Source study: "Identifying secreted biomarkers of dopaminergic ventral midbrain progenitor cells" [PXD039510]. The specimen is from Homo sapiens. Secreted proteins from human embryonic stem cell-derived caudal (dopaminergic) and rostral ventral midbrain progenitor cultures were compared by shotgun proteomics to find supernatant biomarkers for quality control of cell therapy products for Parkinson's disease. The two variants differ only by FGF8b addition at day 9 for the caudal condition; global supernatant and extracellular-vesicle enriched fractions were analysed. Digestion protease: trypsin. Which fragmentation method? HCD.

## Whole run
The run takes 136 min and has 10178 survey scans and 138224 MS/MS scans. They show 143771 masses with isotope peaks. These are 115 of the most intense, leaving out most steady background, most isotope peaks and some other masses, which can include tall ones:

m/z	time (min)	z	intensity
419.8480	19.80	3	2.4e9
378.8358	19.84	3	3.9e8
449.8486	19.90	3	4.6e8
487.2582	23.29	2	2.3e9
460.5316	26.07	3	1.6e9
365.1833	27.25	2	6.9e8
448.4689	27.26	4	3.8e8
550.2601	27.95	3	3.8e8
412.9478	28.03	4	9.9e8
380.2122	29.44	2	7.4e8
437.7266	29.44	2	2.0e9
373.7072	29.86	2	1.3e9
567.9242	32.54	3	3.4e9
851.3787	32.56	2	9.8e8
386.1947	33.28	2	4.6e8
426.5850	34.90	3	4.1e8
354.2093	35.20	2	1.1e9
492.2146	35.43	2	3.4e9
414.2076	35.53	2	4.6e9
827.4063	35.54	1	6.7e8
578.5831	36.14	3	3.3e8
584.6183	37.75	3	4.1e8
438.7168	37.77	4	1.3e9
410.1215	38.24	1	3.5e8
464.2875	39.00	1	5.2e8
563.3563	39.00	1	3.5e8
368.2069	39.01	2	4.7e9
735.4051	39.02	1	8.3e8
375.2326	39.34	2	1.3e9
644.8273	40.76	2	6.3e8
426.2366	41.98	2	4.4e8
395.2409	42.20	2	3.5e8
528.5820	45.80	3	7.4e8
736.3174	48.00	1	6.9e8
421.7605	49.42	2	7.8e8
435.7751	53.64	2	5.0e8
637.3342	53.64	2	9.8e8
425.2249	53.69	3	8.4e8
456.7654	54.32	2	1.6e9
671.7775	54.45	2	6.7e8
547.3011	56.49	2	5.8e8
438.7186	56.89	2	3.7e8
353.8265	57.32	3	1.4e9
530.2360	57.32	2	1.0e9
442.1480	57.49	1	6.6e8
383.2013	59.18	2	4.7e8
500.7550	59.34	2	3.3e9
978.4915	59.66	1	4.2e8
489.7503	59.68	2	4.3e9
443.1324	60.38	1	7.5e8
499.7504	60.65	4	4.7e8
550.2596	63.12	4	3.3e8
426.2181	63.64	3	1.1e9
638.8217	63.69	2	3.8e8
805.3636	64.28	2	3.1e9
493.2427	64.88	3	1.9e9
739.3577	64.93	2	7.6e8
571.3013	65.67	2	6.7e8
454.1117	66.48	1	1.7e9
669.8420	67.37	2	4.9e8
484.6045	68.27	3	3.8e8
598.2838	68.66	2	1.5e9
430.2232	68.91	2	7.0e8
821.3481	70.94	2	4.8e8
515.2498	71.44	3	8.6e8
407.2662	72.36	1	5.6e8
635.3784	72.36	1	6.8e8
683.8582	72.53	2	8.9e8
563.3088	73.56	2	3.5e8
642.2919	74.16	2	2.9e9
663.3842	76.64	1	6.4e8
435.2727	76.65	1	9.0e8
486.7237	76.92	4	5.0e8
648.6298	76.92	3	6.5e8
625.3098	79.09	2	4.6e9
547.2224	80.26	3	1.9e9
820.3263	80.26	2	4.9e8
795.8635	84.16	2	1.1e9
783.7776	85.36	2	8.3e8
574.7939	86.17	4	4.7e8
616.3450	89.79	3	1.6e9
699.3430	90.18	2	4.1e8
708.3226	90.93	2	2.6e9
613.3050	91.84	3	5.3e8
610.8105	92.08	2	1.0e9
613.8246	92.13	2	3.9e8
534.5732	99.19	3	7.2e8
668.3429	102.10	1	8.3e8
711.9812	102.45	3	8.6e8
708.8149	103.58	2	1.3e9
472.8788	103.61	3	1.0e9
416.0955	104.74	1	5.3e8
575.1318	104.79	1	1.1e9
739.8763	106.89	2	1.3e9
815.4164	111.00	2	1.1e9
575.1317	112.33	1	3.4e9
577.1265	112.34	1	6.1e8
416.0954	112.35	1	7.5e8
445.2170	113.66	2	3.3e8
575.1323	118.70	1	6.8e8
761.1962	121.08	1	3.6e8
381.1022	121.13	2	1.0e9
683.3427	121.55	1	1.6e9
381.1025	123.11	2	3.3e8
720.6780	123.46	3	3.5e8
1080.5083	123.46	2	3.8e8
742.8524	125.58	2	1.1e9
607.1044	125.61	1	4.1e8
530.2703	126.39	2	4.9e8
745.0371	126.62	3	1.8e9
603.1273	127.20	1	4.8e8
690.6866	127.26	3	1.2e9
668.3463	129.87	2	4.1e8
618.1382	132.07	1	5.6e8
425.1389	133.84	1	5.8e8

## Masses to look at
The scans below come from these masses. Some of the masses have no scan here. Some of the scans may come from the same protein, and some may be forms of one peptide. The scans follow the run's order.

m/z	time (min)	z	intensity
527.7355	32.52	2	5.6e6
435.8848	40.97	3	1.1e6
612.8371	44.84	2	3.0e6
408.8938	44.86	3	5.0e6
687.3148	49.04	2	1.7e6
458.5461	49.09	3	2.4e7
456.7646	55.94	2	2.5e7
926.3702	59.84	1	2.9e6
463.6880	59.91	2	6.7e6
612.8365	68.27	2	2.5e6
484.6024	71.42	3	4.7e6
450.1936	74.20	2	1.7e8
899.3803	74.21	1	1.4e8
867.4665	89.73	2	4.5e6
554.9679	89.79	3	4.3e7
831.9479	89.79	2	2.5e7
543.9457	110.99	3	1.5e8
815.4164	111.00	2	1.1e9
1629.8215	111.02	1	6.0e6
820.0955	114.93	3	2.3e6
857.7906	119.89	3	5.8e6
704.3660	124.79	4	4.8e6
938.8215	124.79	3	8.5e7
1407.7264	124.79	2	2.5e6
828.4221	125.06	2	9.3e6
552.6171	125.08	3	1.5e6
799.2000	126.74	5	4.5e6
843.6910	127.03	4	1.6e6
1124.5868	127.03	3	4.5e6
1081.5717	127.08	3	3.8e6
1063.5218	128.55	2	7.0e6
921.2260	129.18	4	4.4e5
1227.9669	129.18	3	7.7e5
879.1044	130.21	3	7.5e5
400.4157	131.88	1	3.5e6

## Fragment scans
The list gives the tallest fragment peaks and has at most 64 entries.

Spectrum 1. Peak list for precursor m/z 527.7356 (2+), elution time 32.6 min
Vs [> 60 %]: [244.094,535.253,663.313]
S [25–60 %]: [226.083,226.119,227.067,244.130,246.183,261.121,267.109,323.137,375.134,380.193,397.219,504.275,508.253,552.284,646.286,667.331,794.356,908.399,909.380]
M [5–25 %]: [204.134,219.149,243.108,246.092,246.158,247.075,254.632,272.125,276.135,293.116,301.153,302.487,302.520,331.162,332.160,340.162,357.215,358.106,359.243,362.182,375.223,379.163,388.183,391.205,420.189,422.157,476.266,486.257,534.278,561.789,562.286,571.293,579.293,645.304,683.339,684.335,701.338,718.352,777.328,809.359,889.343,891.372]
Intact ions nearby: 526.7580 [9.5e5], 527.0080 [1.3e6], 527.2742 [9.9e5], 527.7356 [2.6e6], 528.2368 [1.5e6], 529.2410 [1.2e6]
Peptide call: KDSGFQMNQ 0.99
From: Serotransferrin (TF, P02787)
Identified fragments: 226.119 b_2-H2O+, 243.108 y_2-H2O+, 244.094 y_2-NH3+, 244.130 b_2+, 261.121 y_2+, 331.162 b_3+, 332.160 b_6++, 375.134 y_3-NH3+, 388.183 b_4+, 420.189 internal SGFQ, 535.253 b_5+, 645.304 b_6-H2O+, 646.286 b_6-NH3+, 663.313 b_6+, 777.328 b_7-NH3+, 794.356 b_7+, 891.372 b_8-NH3+, 908.399 b_8+

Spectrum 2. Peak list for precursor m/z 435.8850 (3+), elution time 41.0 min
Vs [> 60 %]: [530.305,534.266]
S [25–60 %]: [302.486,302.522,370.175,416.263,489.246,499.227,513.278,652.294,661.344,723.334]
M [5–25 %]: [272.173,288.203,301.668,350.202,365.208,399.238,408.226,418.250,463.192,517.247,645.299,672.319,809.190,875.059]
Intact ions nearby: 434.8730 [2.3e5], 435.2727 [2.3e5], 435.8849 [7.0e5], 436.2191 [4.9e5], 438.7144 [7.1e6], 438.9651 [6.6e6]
Peptide call: KD[Dehydrated]SGFQMNQLR 0.55 or KDS[Dehydrated]GFQMNQLR 0.25 or something unlisted 0.20
Same sequence; the site is what is uncertain.
From: Serotransferrin (TF, P02787)
Identified fragments (best match): 288.203 y_2+, 370.175 b_4+, 399.238 y_3-NH3+, 416.263 y_3+, 489.246 a_5+, 499.227 b_5-H2O+, 513.278 y_4-NH3+, 517.247 b_5+, 530.305 y_4+, 645.299 b_6+, 661.344 y_5+

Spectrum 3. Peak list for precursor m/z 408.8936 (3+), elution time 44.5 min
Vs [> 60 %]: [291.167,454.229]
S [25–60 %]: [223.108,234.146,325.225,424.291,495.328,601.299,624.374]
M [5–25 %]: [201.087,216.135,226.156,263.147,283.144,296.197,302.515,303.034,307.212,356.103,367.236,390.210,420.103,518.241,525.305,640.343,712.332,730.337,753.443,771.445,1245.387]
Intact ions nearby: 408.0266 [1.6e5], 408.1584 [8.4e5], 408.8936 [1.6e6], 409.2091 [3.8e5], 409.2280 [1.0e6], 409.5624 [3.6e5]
Peptide call: KPVVAEFYGSK 0.99
From: Serotransferrin (TF, P02787)
Identified fragments: 201.087 internal AE, 216.135 y_2-H2O+, 226.156 b_2+, 234.146 y_2+, 291.167 y_3+, 296.197 internal PVV, 307.212 b_3-H2O+, 325.225 b_3+, 367.236 internal PVVA, 424.291 b_4+, 454.229 y_4+, 495.328 b_5+, 601.299 y_5+, 624.374 b_6+, 712.332 y_6-H2O+, 730.337 y_6+, 753.443 b_7-H2O+, 771.445 b_7+

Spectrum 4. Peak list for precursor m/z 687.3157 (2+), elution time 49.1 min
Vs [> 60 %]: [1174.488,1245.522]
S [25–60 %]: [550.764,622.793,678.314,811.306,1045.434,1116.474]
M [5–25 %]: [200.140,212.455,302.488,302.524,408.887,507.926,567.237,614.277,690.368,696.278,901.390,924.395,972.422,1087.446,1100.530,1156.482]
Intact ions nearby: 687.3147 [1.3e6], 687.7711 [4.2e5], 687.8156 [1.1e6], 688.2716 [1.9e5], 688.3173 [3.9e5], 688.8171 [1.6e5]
Peptide call: KASYLDC[Glutathione]IR 0.85 or something unlisted 0.15
From: Serotransferrin (TF, P02787)
Identified fragments: 200.140 b_2+, 678.314 parent-H2O++, 696.278 y_3+, 811.306 y_4+, 924.395 y_5+, 1087.446 y_6+, 1156.482 y_7-H2O+, 1174.488 y_7+, 1245.522 y_8+

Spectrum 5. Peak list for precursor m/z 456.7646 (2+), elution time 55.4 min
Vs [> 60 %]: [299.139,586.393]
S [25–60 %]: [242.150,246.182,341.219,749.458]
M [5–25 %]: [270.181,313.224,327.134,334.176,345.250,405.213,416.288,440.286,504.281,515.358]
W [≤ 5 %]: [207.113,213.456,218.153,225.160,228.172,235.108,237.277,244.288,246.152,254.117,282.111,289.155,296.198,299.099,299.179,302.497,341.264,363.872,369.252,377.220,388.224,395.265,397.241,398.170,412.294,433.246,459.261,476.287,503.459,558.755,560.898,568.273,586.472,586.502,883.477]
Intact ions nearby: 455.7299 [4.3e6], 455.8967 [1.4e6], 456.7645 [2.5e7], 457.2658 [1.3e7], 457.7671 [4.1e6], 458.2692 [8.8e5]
Peptide call: YYAVAVVK 0.99
From: Serotransferrin (TF, P02787) (or a close relative)
Identified fragments: 207.113 internal YA-CO, 228.172 y_2-H2O+, 235.108 internal YA, 242.150 internal AVA, 246.182 y_2+, 270.181 internal VAV, 299.139 a_2+, 327.134 b_2+, 334.176 internal YAV, 341.219 internal AVAV, 345.250 y_3+, 369.252 internal VAVV, 398.170 b_3+, 405.213 internal YAVA, 416.288 y_4+, 515.358 y_5+, 568.273 b_5+, 586.393 y_6+, 749.458 y_7+

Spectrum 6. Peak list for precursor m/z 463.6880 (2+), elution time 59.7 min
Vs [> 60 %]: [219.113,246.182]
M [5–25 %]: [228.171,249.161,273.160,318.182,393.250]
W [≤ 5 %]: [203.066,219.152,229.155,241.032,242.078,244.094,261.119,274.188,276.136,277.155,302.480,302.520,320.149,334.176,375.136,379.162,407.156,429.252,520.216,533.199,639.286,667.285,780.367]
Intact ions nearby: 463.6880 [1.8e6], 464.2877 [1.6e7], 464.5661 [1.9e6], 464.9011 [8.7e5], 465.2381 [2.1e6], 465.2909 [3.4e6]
Against scan 1, this peptide measures about 128.10 Da lighter. Shared peaks include that scan's y_2+. Moved by the same mass: that scan's b_3+ to 203.066 (b_2+ here), b_5+ to 407.156 (b_4+ here).
Peptide call: DSGFQMNQ 0.85 or something unlisted 0.15
From: Serotransferrin (TF, P02787)
Identified fragments: 203.066 b_2+, 242.078 b_3-H2O+, 244.094 y_2-NH3+, 261.119 y_2+, 375.136 y_3-NH3+, 379.162 a_4+, 407.156 b_4+, 520.216 y_4+, 667.285 y_5+

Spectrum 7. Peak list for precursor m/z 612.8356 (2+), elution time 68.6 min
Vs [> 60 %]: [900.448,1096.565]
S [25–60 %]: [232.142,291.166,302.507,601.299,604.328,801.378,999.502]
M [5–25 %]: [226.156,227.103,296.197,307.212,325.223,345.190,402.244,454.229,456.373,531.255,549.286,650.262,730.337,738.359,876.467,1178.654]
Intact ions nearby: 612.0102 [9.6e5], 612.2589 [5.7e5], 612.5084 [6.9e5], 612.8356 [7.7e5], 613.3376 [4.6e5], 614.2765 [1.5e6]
Same neutral mass as scan 3, at another charge, but 24 min later. The peaks in common include scan 3's b_2+, b_3+, y_3+, y_4+, y_5+ and y_6+.
Peptide call: KPVVAEFYGSK 0.99
From: Serotransferrin (TF, P02787)
Identified fragments: 226.156 b_2+, 291.166 y_3+, 296.197 internal PVV, 307.212 b_3-H2O+, 325.223 b_3+, 454.229 y_4+, 601.299 y_5+, 604.328 parent-NH3++, 730.337 y_6+, 801.378 y_7+, 900.448 y_8+, 1096.565 y_10+

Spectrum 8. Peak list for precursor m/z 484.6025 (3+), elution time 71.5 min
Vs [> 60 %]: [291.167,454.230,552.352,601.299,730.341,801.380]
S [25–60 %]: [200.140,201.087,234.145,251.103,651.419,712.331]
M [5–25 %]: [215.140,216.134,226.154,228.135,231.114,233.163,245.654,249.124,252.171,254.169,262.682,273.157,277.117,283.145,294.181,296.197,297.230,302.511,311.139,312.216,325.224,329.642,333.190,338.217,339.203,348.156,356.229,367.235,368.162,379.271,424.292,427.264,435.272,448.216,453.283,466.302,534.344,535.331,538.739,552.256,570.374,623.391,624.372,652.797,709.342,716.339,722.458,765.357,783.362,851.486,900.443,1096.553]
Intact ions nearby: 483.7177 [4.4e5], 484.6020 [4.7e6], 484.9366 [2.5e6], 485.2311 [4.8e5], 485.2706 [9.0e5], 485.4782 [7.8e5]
Compared with scan 3, the neutral mass is about 227.13 Da heavier. Recurring here: scan 3's y_2+, y_3+, y_4+, y_5+ and y_6+. Moved by the same mass: that scan's b_2+ to 453.283 (b_4+ here), b_3+ to 552.352 (b_5+ here), b_4+ to 651.419 (b_6+ here), b_5+ to 722.458 (b_7+ here).
Peptide call: NLKPVVAEFYGSK 0.99
From: Serotransferrin (TF, P02787)
Identified fragments: 200.140 a_2+, 201.087 internal AE, 216.134 y_2-H2O+, 226.154 internal KP, 228.135 b_2+, 234.145 y_2+, 249.124 internal EF-CO, 273.157 y_3-H2O+, 277.117 internal EF, 283.145 internal FY-CO, 291.167 y_3+, 296.197 internal PVV, 311.139 internal FY, 325.224 internal KPV, 338.217 b_3-H2O+, 339.203 b_3-NH3+, 348.156 internal AEF, 356.229 b_3+, 367.235 internal PVVA, 368.162 internal FYG, 424.292 internal KPVV, 435.272 b_4-H2O+, 453.283 b_4+, 454.230 y_4+, 534.344 b_5-H2O+, 552.352 b_5+, 601.299 y_5+, 651.419 b_6+, 712.331 y_6-H2O+, 722.458 b_7+, 730.341 y_6+, 783.362 y_7-H2O+, 801.380 y_7+, 900.443 y_8+

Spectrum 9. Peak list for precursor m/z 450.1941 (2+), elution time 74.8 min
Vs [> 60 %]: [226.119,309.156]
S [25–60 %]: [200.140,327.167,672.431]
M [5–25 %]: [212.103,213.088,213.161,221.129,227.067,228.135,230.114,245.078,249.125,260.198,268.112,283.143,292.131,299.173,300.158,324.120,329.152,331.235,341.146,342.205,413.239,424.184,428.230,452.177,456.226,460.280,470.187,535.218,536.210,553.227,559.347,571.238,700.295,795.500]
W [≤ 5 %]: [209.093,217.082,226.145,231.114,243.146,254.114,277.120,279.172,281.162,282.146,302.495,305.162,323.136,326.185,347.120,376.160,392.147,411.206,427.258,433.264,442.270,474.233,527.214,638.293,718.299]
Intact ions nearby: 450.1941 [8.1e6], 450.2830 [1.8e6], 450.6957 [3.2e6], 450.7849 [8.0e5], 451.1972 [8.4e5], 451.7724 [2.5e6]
Peptide call: EDPQTFY 0.90
From: Serotransferrin (TF, P02787)
Identified fragments: 217.082 a_2+, 227.067 b_2-H2O+, 245.078 b_2+, 324.120 b_3-H2O+, 329.152 y_2+, 452.177 b_4-H2O+, 470.187 b_4+, 553.227 b_5-H2O+, 571.238 b_5+, 638.293 y_5-NH3+, 700.295 b_6-H2O+, 718.299 b_6+

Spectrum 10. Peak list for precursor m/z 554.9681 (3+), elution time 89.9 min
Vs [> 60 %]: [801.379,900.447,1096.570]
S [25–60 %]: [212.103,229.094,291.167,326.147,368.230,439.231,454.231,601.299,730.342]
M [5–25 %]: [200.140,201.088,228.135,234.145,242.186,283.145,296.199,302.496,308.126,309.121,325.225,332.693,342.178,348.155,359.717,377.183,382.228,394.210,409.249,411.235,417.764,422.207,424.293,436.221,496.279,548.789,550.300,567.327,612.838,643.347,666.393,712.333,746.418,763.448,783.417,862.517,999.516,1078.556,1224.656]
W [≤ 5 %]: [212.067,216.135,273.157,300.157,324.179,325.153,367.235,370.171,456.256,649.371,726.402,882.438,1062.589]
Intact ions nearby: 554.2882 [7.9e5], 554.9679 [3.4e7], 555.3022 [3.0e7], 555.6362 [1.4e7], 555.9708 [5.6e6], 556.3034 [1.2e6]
Compared with scan 8, the neutral mass is about 211.10 Da heavier. The peaks in common include scan 8's y_2+, y_3+, y_4+, y_5+, y_6+, y_7+ and y_8+. Moved by the same mass: that scan's b_2+ to 439.231 (b_4+ here), b_3+ to 567.327 (b_5+ here), b_5+ to 763.448 (b_7+ here), b_6+ to 862.517 (b_8+ here).
Peptide call: PNNLKPVVAEFYGSK 0.99
From: Serotransferrin (TF, P02787)
Identified fragments: 200.140 internal NL-CO, 201.088 internal AE, 212.103 b_2+, 216.135 y_2-H2O+, 228.135 internal NL, 229.094 internal NN, 234.145 y_2+, 242.186 internal LK, 273.157 y_3-H2O+, 291.167 y_3+, 296.199 internal PVV, 300.157 internal VAE, 308.126 internal YGS, 309.121 b_3-NH3+, 324.179 b_6-NH3++, 325.225 internal KPV, 326.147 b_3+, 332.693 b_6++, 342.178 internal NNL, 348.155 internal AEF, 367.235 internal PVVA, 382.228 b_7++, 411.235 a_4+, 422.207 b_4-NH3+, 424.293 internal KPVV, 436.221 y_4-H2O+, 439.231 b_4+, 454.231 y_4+, 496.279 internal PVVAE, 548.789 y_10++, 550.300 b_5-NH3+, 567.327 b_5+, 601.299 y_5+, 612.838 y_11++, 643.347 internal PVVAEF, 712.333 y_6-H2O+, 726.402 y_13++, 730.342 y_6+, 746.418 b_7-NH3+, 763.448 b_7+, 783.417 y_14++, 801.379 y_7+, 862.517 b_8+, 882.438 y_8-H2O+, 900.447 y_8+, 999.516 y_9+, 1062.589 b_10+, 1078.556 y_10-H2O+, 1096.570 y_10+, 1224.656 y_11+

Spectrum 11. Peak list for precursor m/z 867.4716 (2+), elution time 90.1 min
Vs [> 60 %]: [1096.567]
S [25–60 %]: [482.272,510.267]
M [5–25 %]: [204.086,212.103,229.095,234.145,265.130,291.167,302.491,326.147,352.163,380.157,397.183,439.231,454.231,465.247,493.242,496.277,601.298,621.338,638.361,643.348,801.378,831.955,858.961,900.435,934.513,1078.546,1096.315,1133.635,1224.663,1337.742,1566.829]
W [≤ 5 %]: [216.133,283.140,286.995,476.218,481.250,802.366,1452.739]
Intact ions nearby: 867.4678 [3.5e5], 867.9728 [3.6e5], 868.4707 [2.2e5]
Relative to scan 10, the neutral mass is about 71.05 Da heavier. Shared peaks include scan 10's y_2+, y_3+, y_4+, y_5+, y_7+, y_10+ and y_11+. Shifted by that mass: that scan's b_3+ to 397.183 (b_4+ here), b_4+ to 510.267 (b_5+ here), b_5+ to 638.361 (b_6+ here), b_10+ to 1133.635 (b_11+ here).
Peptide call: APNNLKPVVAEFYGSK 0.90
From: Serotransferrin (TF, P02787)
Identified fragments: 212.103 internal PN, 216.133 y_2-H2O+, 229.095 internal NN, 234.145 y_2+, 265.130 b_3-H2O+, 283.140 b_3+, 291.167 y_3+, 326.147 internal PNN, 380.157 b_4-NH3+, 397.183 b_4+, 439.231 internal PNNL, 454.231 y_4+, 482.272 a_5+, 493.242 b_5-NH3+, 496.277 internal PVVAE, 510.267 b_5+, 601.298 y_5+, 621.338 b_6-NH3+, 638.361 b_6+, 643.348 internal PVVAEF, 801.378 y_7+, 1096.567 y_10+, 1133.635 b_11+, 1224.663 y_11+, 1337.742 y_12+

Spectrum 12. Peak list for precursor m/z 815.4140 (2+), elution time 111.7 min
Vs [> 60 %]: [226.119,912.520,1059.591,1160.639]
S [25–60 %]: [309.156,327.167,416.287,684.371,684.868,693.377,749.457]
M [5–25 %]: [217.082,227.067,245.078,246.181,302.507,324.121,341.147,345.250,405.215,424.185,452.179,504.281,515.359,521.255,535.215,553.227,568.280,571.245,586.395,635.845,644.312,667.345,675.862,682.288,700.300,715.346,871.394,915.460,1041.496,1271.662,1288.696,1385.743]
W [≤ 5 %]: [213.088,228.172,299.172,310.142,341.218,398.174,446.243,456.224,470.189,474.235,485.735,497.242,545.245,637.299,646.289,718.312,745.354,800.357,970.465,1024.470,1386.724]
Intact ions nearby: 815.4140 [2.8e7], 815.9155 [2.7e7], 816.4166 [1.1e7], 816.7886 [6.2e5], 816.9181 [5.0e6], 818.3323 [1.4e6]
Compared with scan 5, the neutral mass is about 717.30 Da heavier. The peaks in common include scan 5's y_2+, y_3+, y_4+, y_5+, y_6+ and y_7+.
Peptide call: EDPQTFYYAVAVVK 0.99
From: Serotransferrin (TF, P02787)
Identified fragments: 213.088 internal DP, 217.082 a_2+, 226.119 internal PQ, 227.067 b_2-H2O+, 228.172 y_2-H2O+, 245.078 b_2+, 246.181 y_2+, 309.156 internal PQT-H2O, 324.121 b_3-H2O+, 327.167 internal PQT, 341.147 internal DPQ, 341.218 internal AVAV, 345.250 y_3+, 398.174 internal YYA, 405.215 internal YAVA, 416.287 y_4+, 452.179 b_4-H2O+, 470.189 b_4+, 474.235 internal PQTF, 497.242 internal YYAV, 515.359 y_5+, 545.245 internal FYYA, 553.227 b_5-H2O+, 571.245 b_5+, 586.395 y_6+, 635.845 y_11-H2O++, 637.299 internal PQTFY, 684.371 y_12-H2O++, 684.868 y_12-NH3++, 693.377 y_12++, 700.300 b_6-H2O+, 718.312 b_6+, 749.457 y_7+, 912.520 y_8+, 1059.591 y_9+, 1160.639 y_10+, 1271.662 y_11-NH3+, 1288.696 y_11+, 1385.743 y_12+

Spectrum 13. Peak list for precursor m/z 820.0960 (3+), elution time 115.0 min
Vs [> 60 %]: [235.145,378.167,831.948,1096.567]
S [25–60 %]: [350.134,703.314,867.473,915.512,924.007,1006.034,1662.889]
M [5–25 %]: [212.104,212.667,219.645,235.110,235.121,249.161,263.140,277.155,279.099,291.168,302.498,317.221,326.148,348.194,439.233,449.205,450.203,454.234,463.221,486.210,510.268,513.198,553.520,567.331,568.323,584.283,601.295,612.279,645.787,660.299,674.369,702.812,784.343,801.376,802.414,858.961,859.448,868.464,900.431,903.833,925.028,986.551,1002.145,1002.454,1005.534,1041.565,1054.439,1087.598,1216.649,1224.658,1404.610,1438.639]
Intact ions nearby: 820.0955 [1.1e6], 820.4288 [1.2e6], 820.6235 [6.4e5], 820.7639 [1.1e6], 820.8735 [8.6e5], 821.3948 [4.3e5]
Relative to scan 11, this peptide measures about 724.34 Da heavier. The peaks in common include that scan's y_3+, y_4+, y_5+, y_7+, y_10+ and y_11+.
Peptide call: VYDAYLAPNNLKPVVAEFYGSK 0.99
From: Serotransferrin (TF, P02787)
Identified fragments: 212.104 internal PN, 235.110 internal AY, 235.145 a_2+, 249.161 internal YL-CO, 263.140 b_2+, 277.155 internal YL, 279.099 internal YD, 291.168 y_3+, 326.148 internal PNN, 348.194 internal AYL, 350.134 internal YDA, 378.167 b_3+, 439.233 internal PNNL, 449.205 b_4+, 454.234 y_4+, 463.221 internal DAYL, 513.198 internal YDAY, 584.283 y_5-NH3+, 601.295 y_5+, 784.343 y_7-NH3+, 801.376 y_7+, 831.948 y_15++, 858.961 y_16-NH3++, 867.473 y_16++, 900.431 y_8+, 924.007 y_17++, 1005.534 y_18++, 1096.567 y_10+, 1224.658 y_11+, 1662.889 y_15+

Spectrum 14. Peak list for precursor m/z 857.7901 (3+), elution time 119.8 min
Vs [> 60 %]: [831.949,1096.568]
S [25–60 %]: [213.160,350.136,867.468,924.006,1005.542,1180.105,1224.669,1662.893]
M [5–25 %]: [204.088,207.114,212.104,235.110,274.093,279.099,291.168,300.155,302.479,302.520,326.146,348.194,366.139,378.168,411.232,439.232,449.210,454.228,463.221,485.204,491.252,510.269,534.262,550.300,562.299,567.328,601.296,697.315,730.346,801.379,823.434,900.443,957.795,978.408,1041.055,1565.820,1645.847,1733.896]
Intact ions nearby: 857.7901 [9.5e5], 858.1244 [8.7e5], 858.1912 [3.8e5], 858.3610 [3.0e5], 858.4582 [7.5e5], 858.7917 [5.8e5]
Relative to scan 13, the neutral mass is about 113.08 Da heavier. Shared peaks include that scan's y_8+, y_10+, y_11+, y_15+, y_15++, y_16++, y_17++ and y_18++. Moved by the same mass: scan 13's b_3+ to 491.252 (b_4+ here).
Peptide call: LVYDAYLAPNNLKPVVAEFYGSK 0.99
From: Serotransferrin (TF, P02787)
Identified fragments: 207.114 internal AY-CO, 212.104 internal PN, 213.160 b_2+, 235.110 internal AY, 279.099 internal YD, 291.168 y_3+, 300.155 internal VAE, 326.146 internal PNN, 348.194 internal AYL, 350.136 internal YDA, 378.168 internal VYD, 439.232 internal PNNL, 454.228 y_4+, 463.221 internal DAYL, 491.252 b_4+, 567.328 internal PNNLK, 601.296 y_5+, 730.346 y_6+, 801.379 y_7+, 823.434 y_15-NH3++, 831.949 y_15++, 867.468 y_16++, 900.443 y_8+, 924.006 y_17++, 1005.542 y_18++, 1041.055 y_19++, 1096.568 y_10+, 1180.105 y_21++, 1224.669 y_11+, 1565.820 y_14+, 1645.847 y_15-NH3+, 1662.893 y_15+, 1733.896 y_16+

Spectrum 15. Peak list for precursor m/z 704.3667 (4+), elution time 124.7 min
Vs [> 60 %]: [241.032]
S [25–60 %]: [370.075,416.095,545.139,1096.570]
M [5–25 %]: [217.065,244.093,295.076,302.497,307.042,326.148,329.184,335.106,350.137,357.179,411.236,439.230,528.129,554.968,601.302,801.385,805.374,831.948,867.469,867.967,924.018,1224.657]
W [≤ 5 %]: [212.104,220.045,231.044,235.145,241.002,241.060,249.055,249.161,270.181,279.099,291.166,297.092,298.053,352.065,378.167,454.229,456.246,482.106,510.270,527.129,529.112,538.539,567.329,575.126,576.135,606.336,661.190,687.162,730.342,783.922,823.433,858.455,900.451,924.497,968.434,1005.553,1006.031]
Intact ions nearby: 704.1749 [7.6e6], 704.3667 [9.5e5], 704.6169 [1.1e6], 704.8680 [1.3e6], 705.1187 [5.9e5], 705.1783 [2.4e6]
Relative to scan 14, the neutral mass is about 243.09 Da heavier. Recurring here: scan 14's y_7+, y_8+, y_10+, y_11+, y_15++, y_16++, y_17++ and y_18++. Shifted by that mass: scan 14's b_2+ to 456.246 (b_5+ here).
Peptide call: DAGLVYDAYLAPNNLKPVVAEFYGSK 0.99
From: Serotransferrin (TF, P02787)
Identified fragments: 244.093 b_3+, 270.181 internal GLV, 291.166 y_3+, 326.148 internal PNN, 329.184 a_4+, 350.137 internal YDA, 357.179 b_4+, 378.167 internal VYD, 439.230 internal PNNL, 454.229 y_4+, 456.246 b_5+, 554.968 y_15+++, 567.329 internal PNNLK, 601.302 y_5+, 730.342 y_6+, 801.385 y_7+, 805.374 b_8+, 823.433 y_15-NH3++, 831.948 y_15++, 858.455 y_16-H2O++, 867.469 y_16++, 867.967 y_16++ iso1, 900.451 y_8+, 924.018 y_17++, 968.434 b_9+, 1005.553 y_18++, 1096.570 y_10+, 1224.657 y_11+

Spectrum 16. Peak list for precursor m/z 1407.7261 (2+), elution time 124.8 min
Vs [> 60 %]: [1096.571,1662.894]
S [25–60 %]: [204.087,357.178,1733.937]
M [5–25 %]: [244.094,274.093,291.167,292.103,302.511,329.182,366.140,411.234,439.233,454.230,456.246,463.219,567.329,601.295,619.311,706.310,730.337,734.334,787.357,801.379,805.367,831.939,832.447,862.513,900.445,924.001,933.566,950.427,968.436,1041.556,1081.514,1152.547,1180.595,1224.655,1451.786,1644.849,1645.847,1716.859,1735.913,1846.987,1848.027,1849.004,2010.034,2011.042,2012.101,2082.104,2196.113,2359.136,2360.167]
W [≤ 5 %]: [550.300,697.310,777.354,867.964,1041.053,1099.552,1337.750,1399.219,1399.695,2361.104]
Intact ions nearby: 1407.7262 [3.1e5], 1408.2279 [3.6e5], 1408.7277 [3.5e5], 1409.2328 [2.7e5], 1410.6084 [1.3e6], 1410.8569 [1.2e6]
Same neutral mass as scan 15, at another charge and at about the same time. Shared peaks include that scan's y_5+, y_6+, y_7+, y_8+, y_10+, y_11+, y_15++ and y_17++.
Peptide call: DAGLVYDAYLAPNNLKPVVAEFYGSK 0.99
From: Serotransferrin (TF, P02787)
Identified fragments: 244.094 b_3+, 291.167 y_3+, 329.182 a_4+, 357.178 b_4+, 454.230 y_4+, 456.246 b_5+, 463.219 internal DAYL, 601.295 y_5+, 619.311 b_6+, 730.337 y_6+, 734.334 b_7+, 787.357 b_8-H2O+, 801.379 y_7+, 805.367 b_8+, 831.939 y_15++, 832.447 y_15++ iso1, 900.445 y_8+, 924.001 y_17++, 950.427 b_9-H2O+, 968.436 b_9+, 1041.053 y_19++, 1041.556 y_19++ iso1, 1081.514 b_10+, 1096.571 y_10+, 1152.547 b_11+, 1224.655 y_11+, 1337.750 y_12+, 1399.219 parent-NH3++, 1451.786 y_13+, 1644.849 y_15-H2O+, 1645.847 y_15-NH3+, 1662.894 y_15+, 1733.937 y_16+, 1846.987 y_17+, 2010.034 y_18+, 2011.042 y_18+ iso1, 2196.113 y_20+

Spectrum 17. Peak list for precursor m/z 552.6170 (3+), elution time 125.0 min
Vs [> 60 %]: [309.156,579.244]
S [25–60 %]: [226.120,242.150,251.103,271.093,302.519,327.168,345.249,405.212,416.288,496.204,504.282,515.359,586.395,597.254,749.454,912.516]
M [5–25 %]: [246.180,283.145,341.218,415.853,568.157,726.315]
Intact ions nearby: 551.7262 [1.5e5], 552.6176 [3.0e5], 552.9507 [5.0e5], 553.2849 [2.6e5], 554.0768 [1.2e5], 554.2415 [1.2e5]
Compared with scan 12, the neutral mass is about 26.02 Da heavier. Recurring here: that scan's y_2+, y_3+, y_4+, y_5+, y_6+, y_7+ and y_8+. Shifted by that mass: that scan's b_2+ to 271.093, b_4+ to 496.204, b_5+ to 597.254.
Peptide call: [Delta:H(2)C(2)]-EDPQTFYYAVAVVK 0.90
From: Serotransferrin (TF, P02787)
Identified fragments: 226.120 internal PQ, 242.150 internal AVA, 246.180 y_2+, 271.093 b_2+, 309.156 internal PQT-H2O, 327.168 internal PQT, 341.218 internal AVAV, 345.249 y_3+, 405.212 internal YAVA, 416.288 y_4+, 496.204 b_4+, 515.359 y_5+, 579.244 b_5-H2O+, 586.395 y_6+, 597.254 b_5+, 726.315 b_6-H2O+, 749.454 y_7+, 912.516 y_8+

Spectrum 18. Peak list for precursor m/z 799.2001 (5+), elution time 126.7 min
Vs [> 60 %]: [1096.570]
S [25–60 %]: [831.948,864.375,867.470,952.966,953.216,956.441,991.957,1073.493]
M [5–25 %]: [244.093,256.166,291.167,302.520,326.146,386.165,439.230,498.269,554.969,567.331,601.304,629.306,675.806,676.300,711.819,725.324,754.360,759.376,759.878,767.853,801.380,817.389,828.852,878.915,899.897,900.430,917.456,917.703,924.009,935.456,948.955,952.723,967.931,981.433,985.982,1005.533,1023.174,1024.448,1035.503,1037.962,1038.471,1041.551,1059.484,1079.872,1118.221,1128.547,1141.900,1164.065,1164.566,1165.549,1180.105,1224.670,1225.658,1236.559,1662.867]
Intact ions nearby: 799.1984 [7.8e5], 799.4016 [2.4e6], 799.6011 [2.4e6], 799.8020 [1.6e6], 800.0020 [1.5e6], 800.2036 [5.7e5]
Peptide call: AIAANEADAVTLDAGLVYDAYLAPNNLKPVVAEFYGSK and a calcium ion in place of two protons (+37.947 Da), position not fixed by the fragments 0.40 or something unlisted 0.60
From: Serotransferrin (TF, P02787), if the peptide is right
Identified fragments: 244.093 internal DAG, 256.166 b_3+, 291.167 y_3+, 326.146 internal PNN, 439.230 internal PNNL, 554.969 y_15+++, 601.304 y_5+, 801.380 y_7+, 831.948 y_15++, 867.470 y_16++, 924.009 y_17++, 1005.533 y_18++, 1096.570 y_10+, 1180.105 y_21++, 1224.670 y_11+

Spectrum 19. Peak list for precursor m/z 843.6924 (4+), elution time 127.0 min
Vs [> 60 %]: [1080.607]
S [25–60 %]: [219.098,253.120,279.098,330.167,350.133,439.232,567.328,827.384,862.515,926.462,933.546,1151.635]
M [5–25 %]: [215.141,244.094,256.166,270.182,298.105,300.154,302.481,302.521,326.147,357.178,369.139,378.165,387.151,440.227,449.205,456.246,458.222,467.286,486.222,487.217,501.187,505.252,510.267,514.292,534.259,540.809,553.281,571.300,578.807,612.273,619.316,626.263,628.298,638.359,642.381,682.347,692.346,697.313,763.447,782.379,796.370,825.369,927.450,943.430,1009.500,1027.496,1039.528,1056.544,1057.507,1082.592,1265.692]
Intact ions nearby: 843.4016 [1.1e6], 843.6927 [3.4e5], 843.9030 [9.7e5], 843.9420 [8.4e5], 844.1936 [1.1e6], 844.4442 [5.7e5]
Peptide call: AIAANEADAVTLDAGLVYDAYLAPNNLKPVVAE 0.90
From: Serotransferrin (TF, P02787)
Identified fragments: 219.098 y_2+, 244.094 internal DAG, 256.166 b_3+, 270.182 internal GLV, 300.154 y_3-H2O+, 326.147 internal PNN, 330.167 internal TLD, 350.133 internal YDA, 357.178 internal ADAV, 378.165 internal VYD, 387.151 internal EADA, 439.232 internal PNNL, 449.205 internal VYDA, 514.292 y_5+, 540.809 y_10++, 567.328 y_11-H2O++, 642.381 y_6+, 827.384 b_9+, 926.462 b_10+, 1009.500 b_11-H2O+, 1027.496 b_11+, 1080.607 y_10+, 1151.635 y_11+

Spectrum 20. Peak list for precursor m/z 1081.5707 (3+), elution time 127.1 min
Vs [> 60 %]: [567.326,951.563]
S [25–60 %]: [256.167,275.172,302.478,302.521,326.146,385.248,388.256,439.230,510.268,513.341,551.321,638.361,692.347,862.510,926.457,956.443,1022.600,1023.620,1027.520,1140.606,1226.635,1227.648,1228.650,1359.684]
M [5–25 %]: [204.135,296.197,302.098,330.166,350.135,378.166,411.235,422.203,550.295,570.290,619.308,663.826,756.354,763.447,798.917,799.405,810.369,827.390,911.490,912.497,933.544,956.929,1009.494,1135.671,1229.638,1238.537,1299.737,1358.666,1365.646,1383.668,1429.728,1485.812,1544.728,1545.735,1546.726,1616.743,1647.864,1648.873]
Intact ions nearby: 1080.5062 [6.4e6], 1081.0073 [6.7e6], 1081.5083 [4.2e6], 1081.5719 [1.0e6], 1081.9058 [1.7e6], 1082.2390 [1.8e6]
Against scan 19, the neutral mass is about 129.05 Da lighter. The peaks in common include scan 19's b_3+, b_9+ and b_10+. Shifted by that mass: that scan's y_5+ to 385.248 (y_4+ here), y_6+ to 513.341 (y_5+ here), y_10+ to 951.563 (y_9+ here), y_11+ to 1022.600 (y_10+ here).
Peptide call: AIAANEADAVTLDAGLVYDAYLAPNNLKPVVA 0.90
From: Serotransferrin (TF, P02787)
Identified fragments: 256.167 b_3+, 296.197 internal PVV, 326.146 internal PNN, 330.166 internal TLD, 350.135 internal YDA, 378.166 internal VYD, 385.248 y_4+, 439.230 internal PNNL, 513.341 y_5+, 567.326 internal PNNLK, 570.290 b_6+, 756.354 b_8+, 810.369 b_9-NH3+, 827.390 b_9+, 926.457 b_10+, 951.563 y_9+, 1009.494 b_11-H2O+, 1022.600 y_10+, 1027.520 b_11+, 1135.671 y_11+, 1140.606 b_12+, 1365.646 b_15-H2O+, 1383.668 b_15+, 1429.728 b_28++, 1647.864 y_15+, 1648.873 y_15+ iso1

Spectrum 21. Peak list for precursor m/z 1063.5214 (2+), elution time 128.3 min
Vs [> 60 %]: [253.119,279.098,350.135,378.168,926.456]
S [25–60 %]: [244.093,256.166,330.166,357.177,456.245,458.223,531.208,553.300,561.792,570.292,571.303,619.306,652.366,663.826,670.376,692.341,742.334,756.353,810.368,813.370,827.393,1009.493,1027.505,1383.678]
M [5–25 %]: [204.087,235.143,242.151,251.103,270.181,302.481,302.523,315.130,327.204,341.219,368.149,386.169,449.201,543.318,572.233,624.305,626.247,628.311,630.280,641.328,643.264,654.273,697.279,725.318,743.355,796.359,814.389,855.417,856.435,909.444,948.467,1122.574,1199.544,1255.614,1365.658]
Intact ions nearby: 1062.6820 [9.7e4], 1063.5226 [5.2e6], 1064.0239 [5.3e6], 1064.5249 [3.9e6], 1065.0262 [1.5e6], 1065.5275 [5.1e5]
Compared with scan 20, the neutral mass is about 1116.66 Da lighter. The peaks in common include that scan's b_3+, b_6+, b_8+, b_9+, b_10+, b_11+ and b_15+. Moved by the same mass: that scan's y_15+ to 531.208 (y_4+ here).
Peptide call: AIAANEADAVTLDAGLVYDAY 0.98
From: Serotransferrin (TF, P02787)
Identified fragments: 242.151 internal AGL, 244.093 internal NE, 251.103 internal YD-CO, 253.119 y_2+, 256.166 b_3+, 270.181 internal GLV, 279.098 internal YD, 315.130 internal ANE, 327.204 b_4+, 330.166 internal TLD, 341.219 internal AGLV, 350.135 y_3-H2O+, 357.177 internal ADAV, 368.149 y_3+, 378.168 internal VYD, 386.169 internal AANE, 449.201 internal VYDA, 531.208 y_4+, 570.292 b_6+, 624.305 b_7-NH3+, 630.280 y_5+, 641.328 b_7+, 743.355 y_6+, 756.353 b_8+, 810.368 b_9-NH3+, 827.393 b_9+, 909.444 b_10-NH3+, 926.456 b_10+, 1009.493 b_11-H2O+, 1027.505 b_11+, 1122.574 b_12-H2O+, 1255.614 b_13+, 1365.658 b_15-H2O+, 1383.678 b_15+

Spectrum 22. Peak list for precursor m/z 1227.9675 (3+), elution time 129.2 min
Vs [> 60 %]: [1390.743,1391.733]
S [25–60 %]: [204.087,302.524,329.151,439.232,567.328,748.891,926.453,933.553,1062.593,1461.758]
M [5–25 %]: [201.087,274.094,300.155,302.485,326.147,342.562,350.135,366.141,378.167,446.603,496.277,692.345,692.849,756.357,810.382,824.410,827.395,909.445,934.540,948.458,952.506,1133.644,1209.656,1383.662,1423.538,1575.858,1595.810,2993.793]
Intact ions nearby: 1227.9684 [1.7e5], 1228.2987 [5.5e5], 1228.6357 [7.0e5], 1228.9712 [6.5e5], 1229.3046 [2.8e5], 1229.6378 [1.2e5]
Relative to scan 19, the neutral mass is about 310.14 Da heavier. The peaks in common include that scan's b_9+ and b_10+. Shifted by that mass: scan 19's y_6+ to 952.506 (y_8+ here), y_10+ to 1390.743 (y_12+ here), y_11+ to 1461.758 (y_13+ here).
Peptide call: AIAANEADAVTLDAGLVYDAYLAPNNLKPVVAEFY 0.90
From: Serotransferrin (TF, P02787)
Identified fragments: 300.155 internal LDA, 329.151 y_2+, 496.277 internal PVVAE, 756.357 b_8+, 824.410 y_7+, 827.395 b_9+, 909.445 b_10-NH3+, 926.453 b_10+, 952.506 y_8+, 1383.662 b_15+, 1390.743 y_12+, 1461.758 y_13+, 1595.810 b_17+

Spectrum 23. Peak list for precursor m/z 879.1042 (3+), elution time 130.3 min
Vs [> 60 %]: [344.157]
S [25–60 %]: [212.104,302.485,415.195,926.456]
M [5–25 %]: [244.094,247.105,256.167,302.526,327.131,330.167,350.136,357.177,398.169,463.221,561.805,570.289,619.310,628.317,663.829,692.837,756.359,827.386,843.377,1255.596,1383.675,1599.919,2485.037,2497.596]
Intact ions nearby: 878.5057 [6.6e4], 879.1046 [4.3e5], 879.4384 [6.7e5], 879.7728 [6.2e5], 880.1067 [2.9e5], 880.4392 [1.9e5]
Compared with scan 21, this peptide measures about 509.26 Da heavier. The peaks in common include scan 21's b_3+, b_6+, b_8+, b_9+, b_10+, b_13+ and b_15+.
Peptide call: AIAANEADAVTLDAGLVYDAYLAPNN 0.90
From: Serotransferrin (TF, P02787)
Identified fragments: 212.104 internal PN, 244.094 internal NE, 247.105 y_2+, 256.167 b_3+, 327.131 y_3-NH3+, 330.167 internal TLD, 344.157 y_3+, 350.136 internal YDA, 357.177 internal ADAV, 398.169 y_4-NH3+, 415.195 y_4+, 463.221 internal DAYL, 570.289 b_6+, 756.359 b_8+, 827.386 b_9+, 926.456 b_10+, 1255.596 b_13+, 1383.675 b_15+

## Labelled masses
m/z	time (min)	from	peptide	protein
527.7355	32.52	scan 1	KDSGFQMNQ	TF
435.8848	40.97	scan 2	KD[Dehydrated]SGFQMNQLR (site uncertain)	TF
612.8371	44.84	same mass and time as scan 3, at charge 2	KPVVAEFYGSK	TF
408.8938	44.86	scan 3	KPVVAEFYGSK	TF
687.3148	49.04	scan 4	KASYLDC[Glutathione]IR	TF
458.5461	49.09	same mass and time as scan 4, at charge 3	KASYLDC[Glutathione]IR	TF
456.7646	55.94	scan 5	YYAVAVVK	TF (or a close relative)
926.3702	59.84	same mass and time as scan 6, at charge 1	DSGFQMNQ	TF
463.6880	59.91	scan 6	DSGFQMNQ	TF
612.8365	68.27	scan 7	KPVVAEFYGSK	TF
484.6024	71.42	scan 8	NLKPVVAEFYGSK	TF
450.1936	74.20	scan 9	EDPQTFY	TF
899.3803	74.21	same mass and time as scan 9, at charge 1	EDPQTFY	TF
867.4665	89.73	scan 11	APNNLKPVVAEFYGSK	TF
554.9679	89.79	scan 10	PNNLKPVVAEFYGSK	TF
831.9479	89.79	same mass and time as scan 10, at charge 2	PNNLKPVVAEFYGSK	TF
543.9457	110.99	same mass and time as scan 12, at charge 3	EDPQTFYYAVAVVK	TF
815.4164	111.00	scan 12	EDPQTFYYAVAVVK	TF
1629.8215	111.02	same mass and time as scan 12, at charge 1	EDPQTFYYAVAVVK	TF
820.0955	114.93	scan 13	VYDAYLAPNNLKPVVAEFYGSK	TF
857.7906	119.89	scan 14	LVYDAYLAPNNLKPVVAEFYGSK	TF
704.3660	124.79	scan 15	DAGLVYDAYLAPNNLKPVVAEFYGSK	TF
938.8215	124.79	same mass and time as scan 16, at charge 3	DAGLVYDAYLAPNNLKPVVAEFYGSK	TF
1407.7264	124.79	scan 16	DAGLVYDAYLAPNNLKPVVAEFYGSK	TF
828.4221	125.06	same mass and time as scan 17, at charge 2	[Delta:H(2)C(2)]-EDPQTFYYAVAVVK	TF
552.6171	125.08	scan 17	[Delta:H(2)C(2)]-EDPQTFYYAVAVVK	TF
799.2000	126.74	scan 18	AIAANEADAVTLDAGLVYDAYLAPNNLKPVVAEFYGSK with a calcium ion in place of two protons (+37.947 Da); the site is not settled (only a guess)	TF, if the peptide is right
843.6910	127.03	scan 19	AIAANEADAVTLDAGLVYDAYLAPNNLKPVVAE	TF
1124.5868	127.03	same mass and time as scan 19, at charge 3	AIAANEADAVTLDAGLVYDAYLAPNNLKPVVAE	TF
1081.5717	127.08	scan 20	AIAANEADAVTLDAGLVYDAYLAPNNLKPVVA	TF
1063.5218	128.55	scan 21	AIAANEADAVTLDAGLVYDAY	TF
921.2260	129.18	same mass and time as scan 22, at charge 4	AIAANEADAVTLDAGLVYDAYLAPNNLKPVVAEFY	TF
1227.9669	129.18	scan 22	AIAANEADAVTLDAGLVYDAYLAPNNLKPVVAEFY	TF
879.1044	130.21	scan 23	AIAANEADAVTLDAGLVYDAYLAPNN	TF
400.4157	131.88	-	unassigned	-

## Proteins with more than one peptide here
- Scans 1, 2, 3, 4, 5, 6, 7, 8, 9, 10, 11, 12, 13, 14, 15, 16, 17, 19, 20, 21, 22 and 23: 19 peptides of Serotransferrin (TF, P02787). These scans cover residues 61-132 of its 698 residues. 1 of the peptides could also come from a close relative. Scan 18 may belong here too.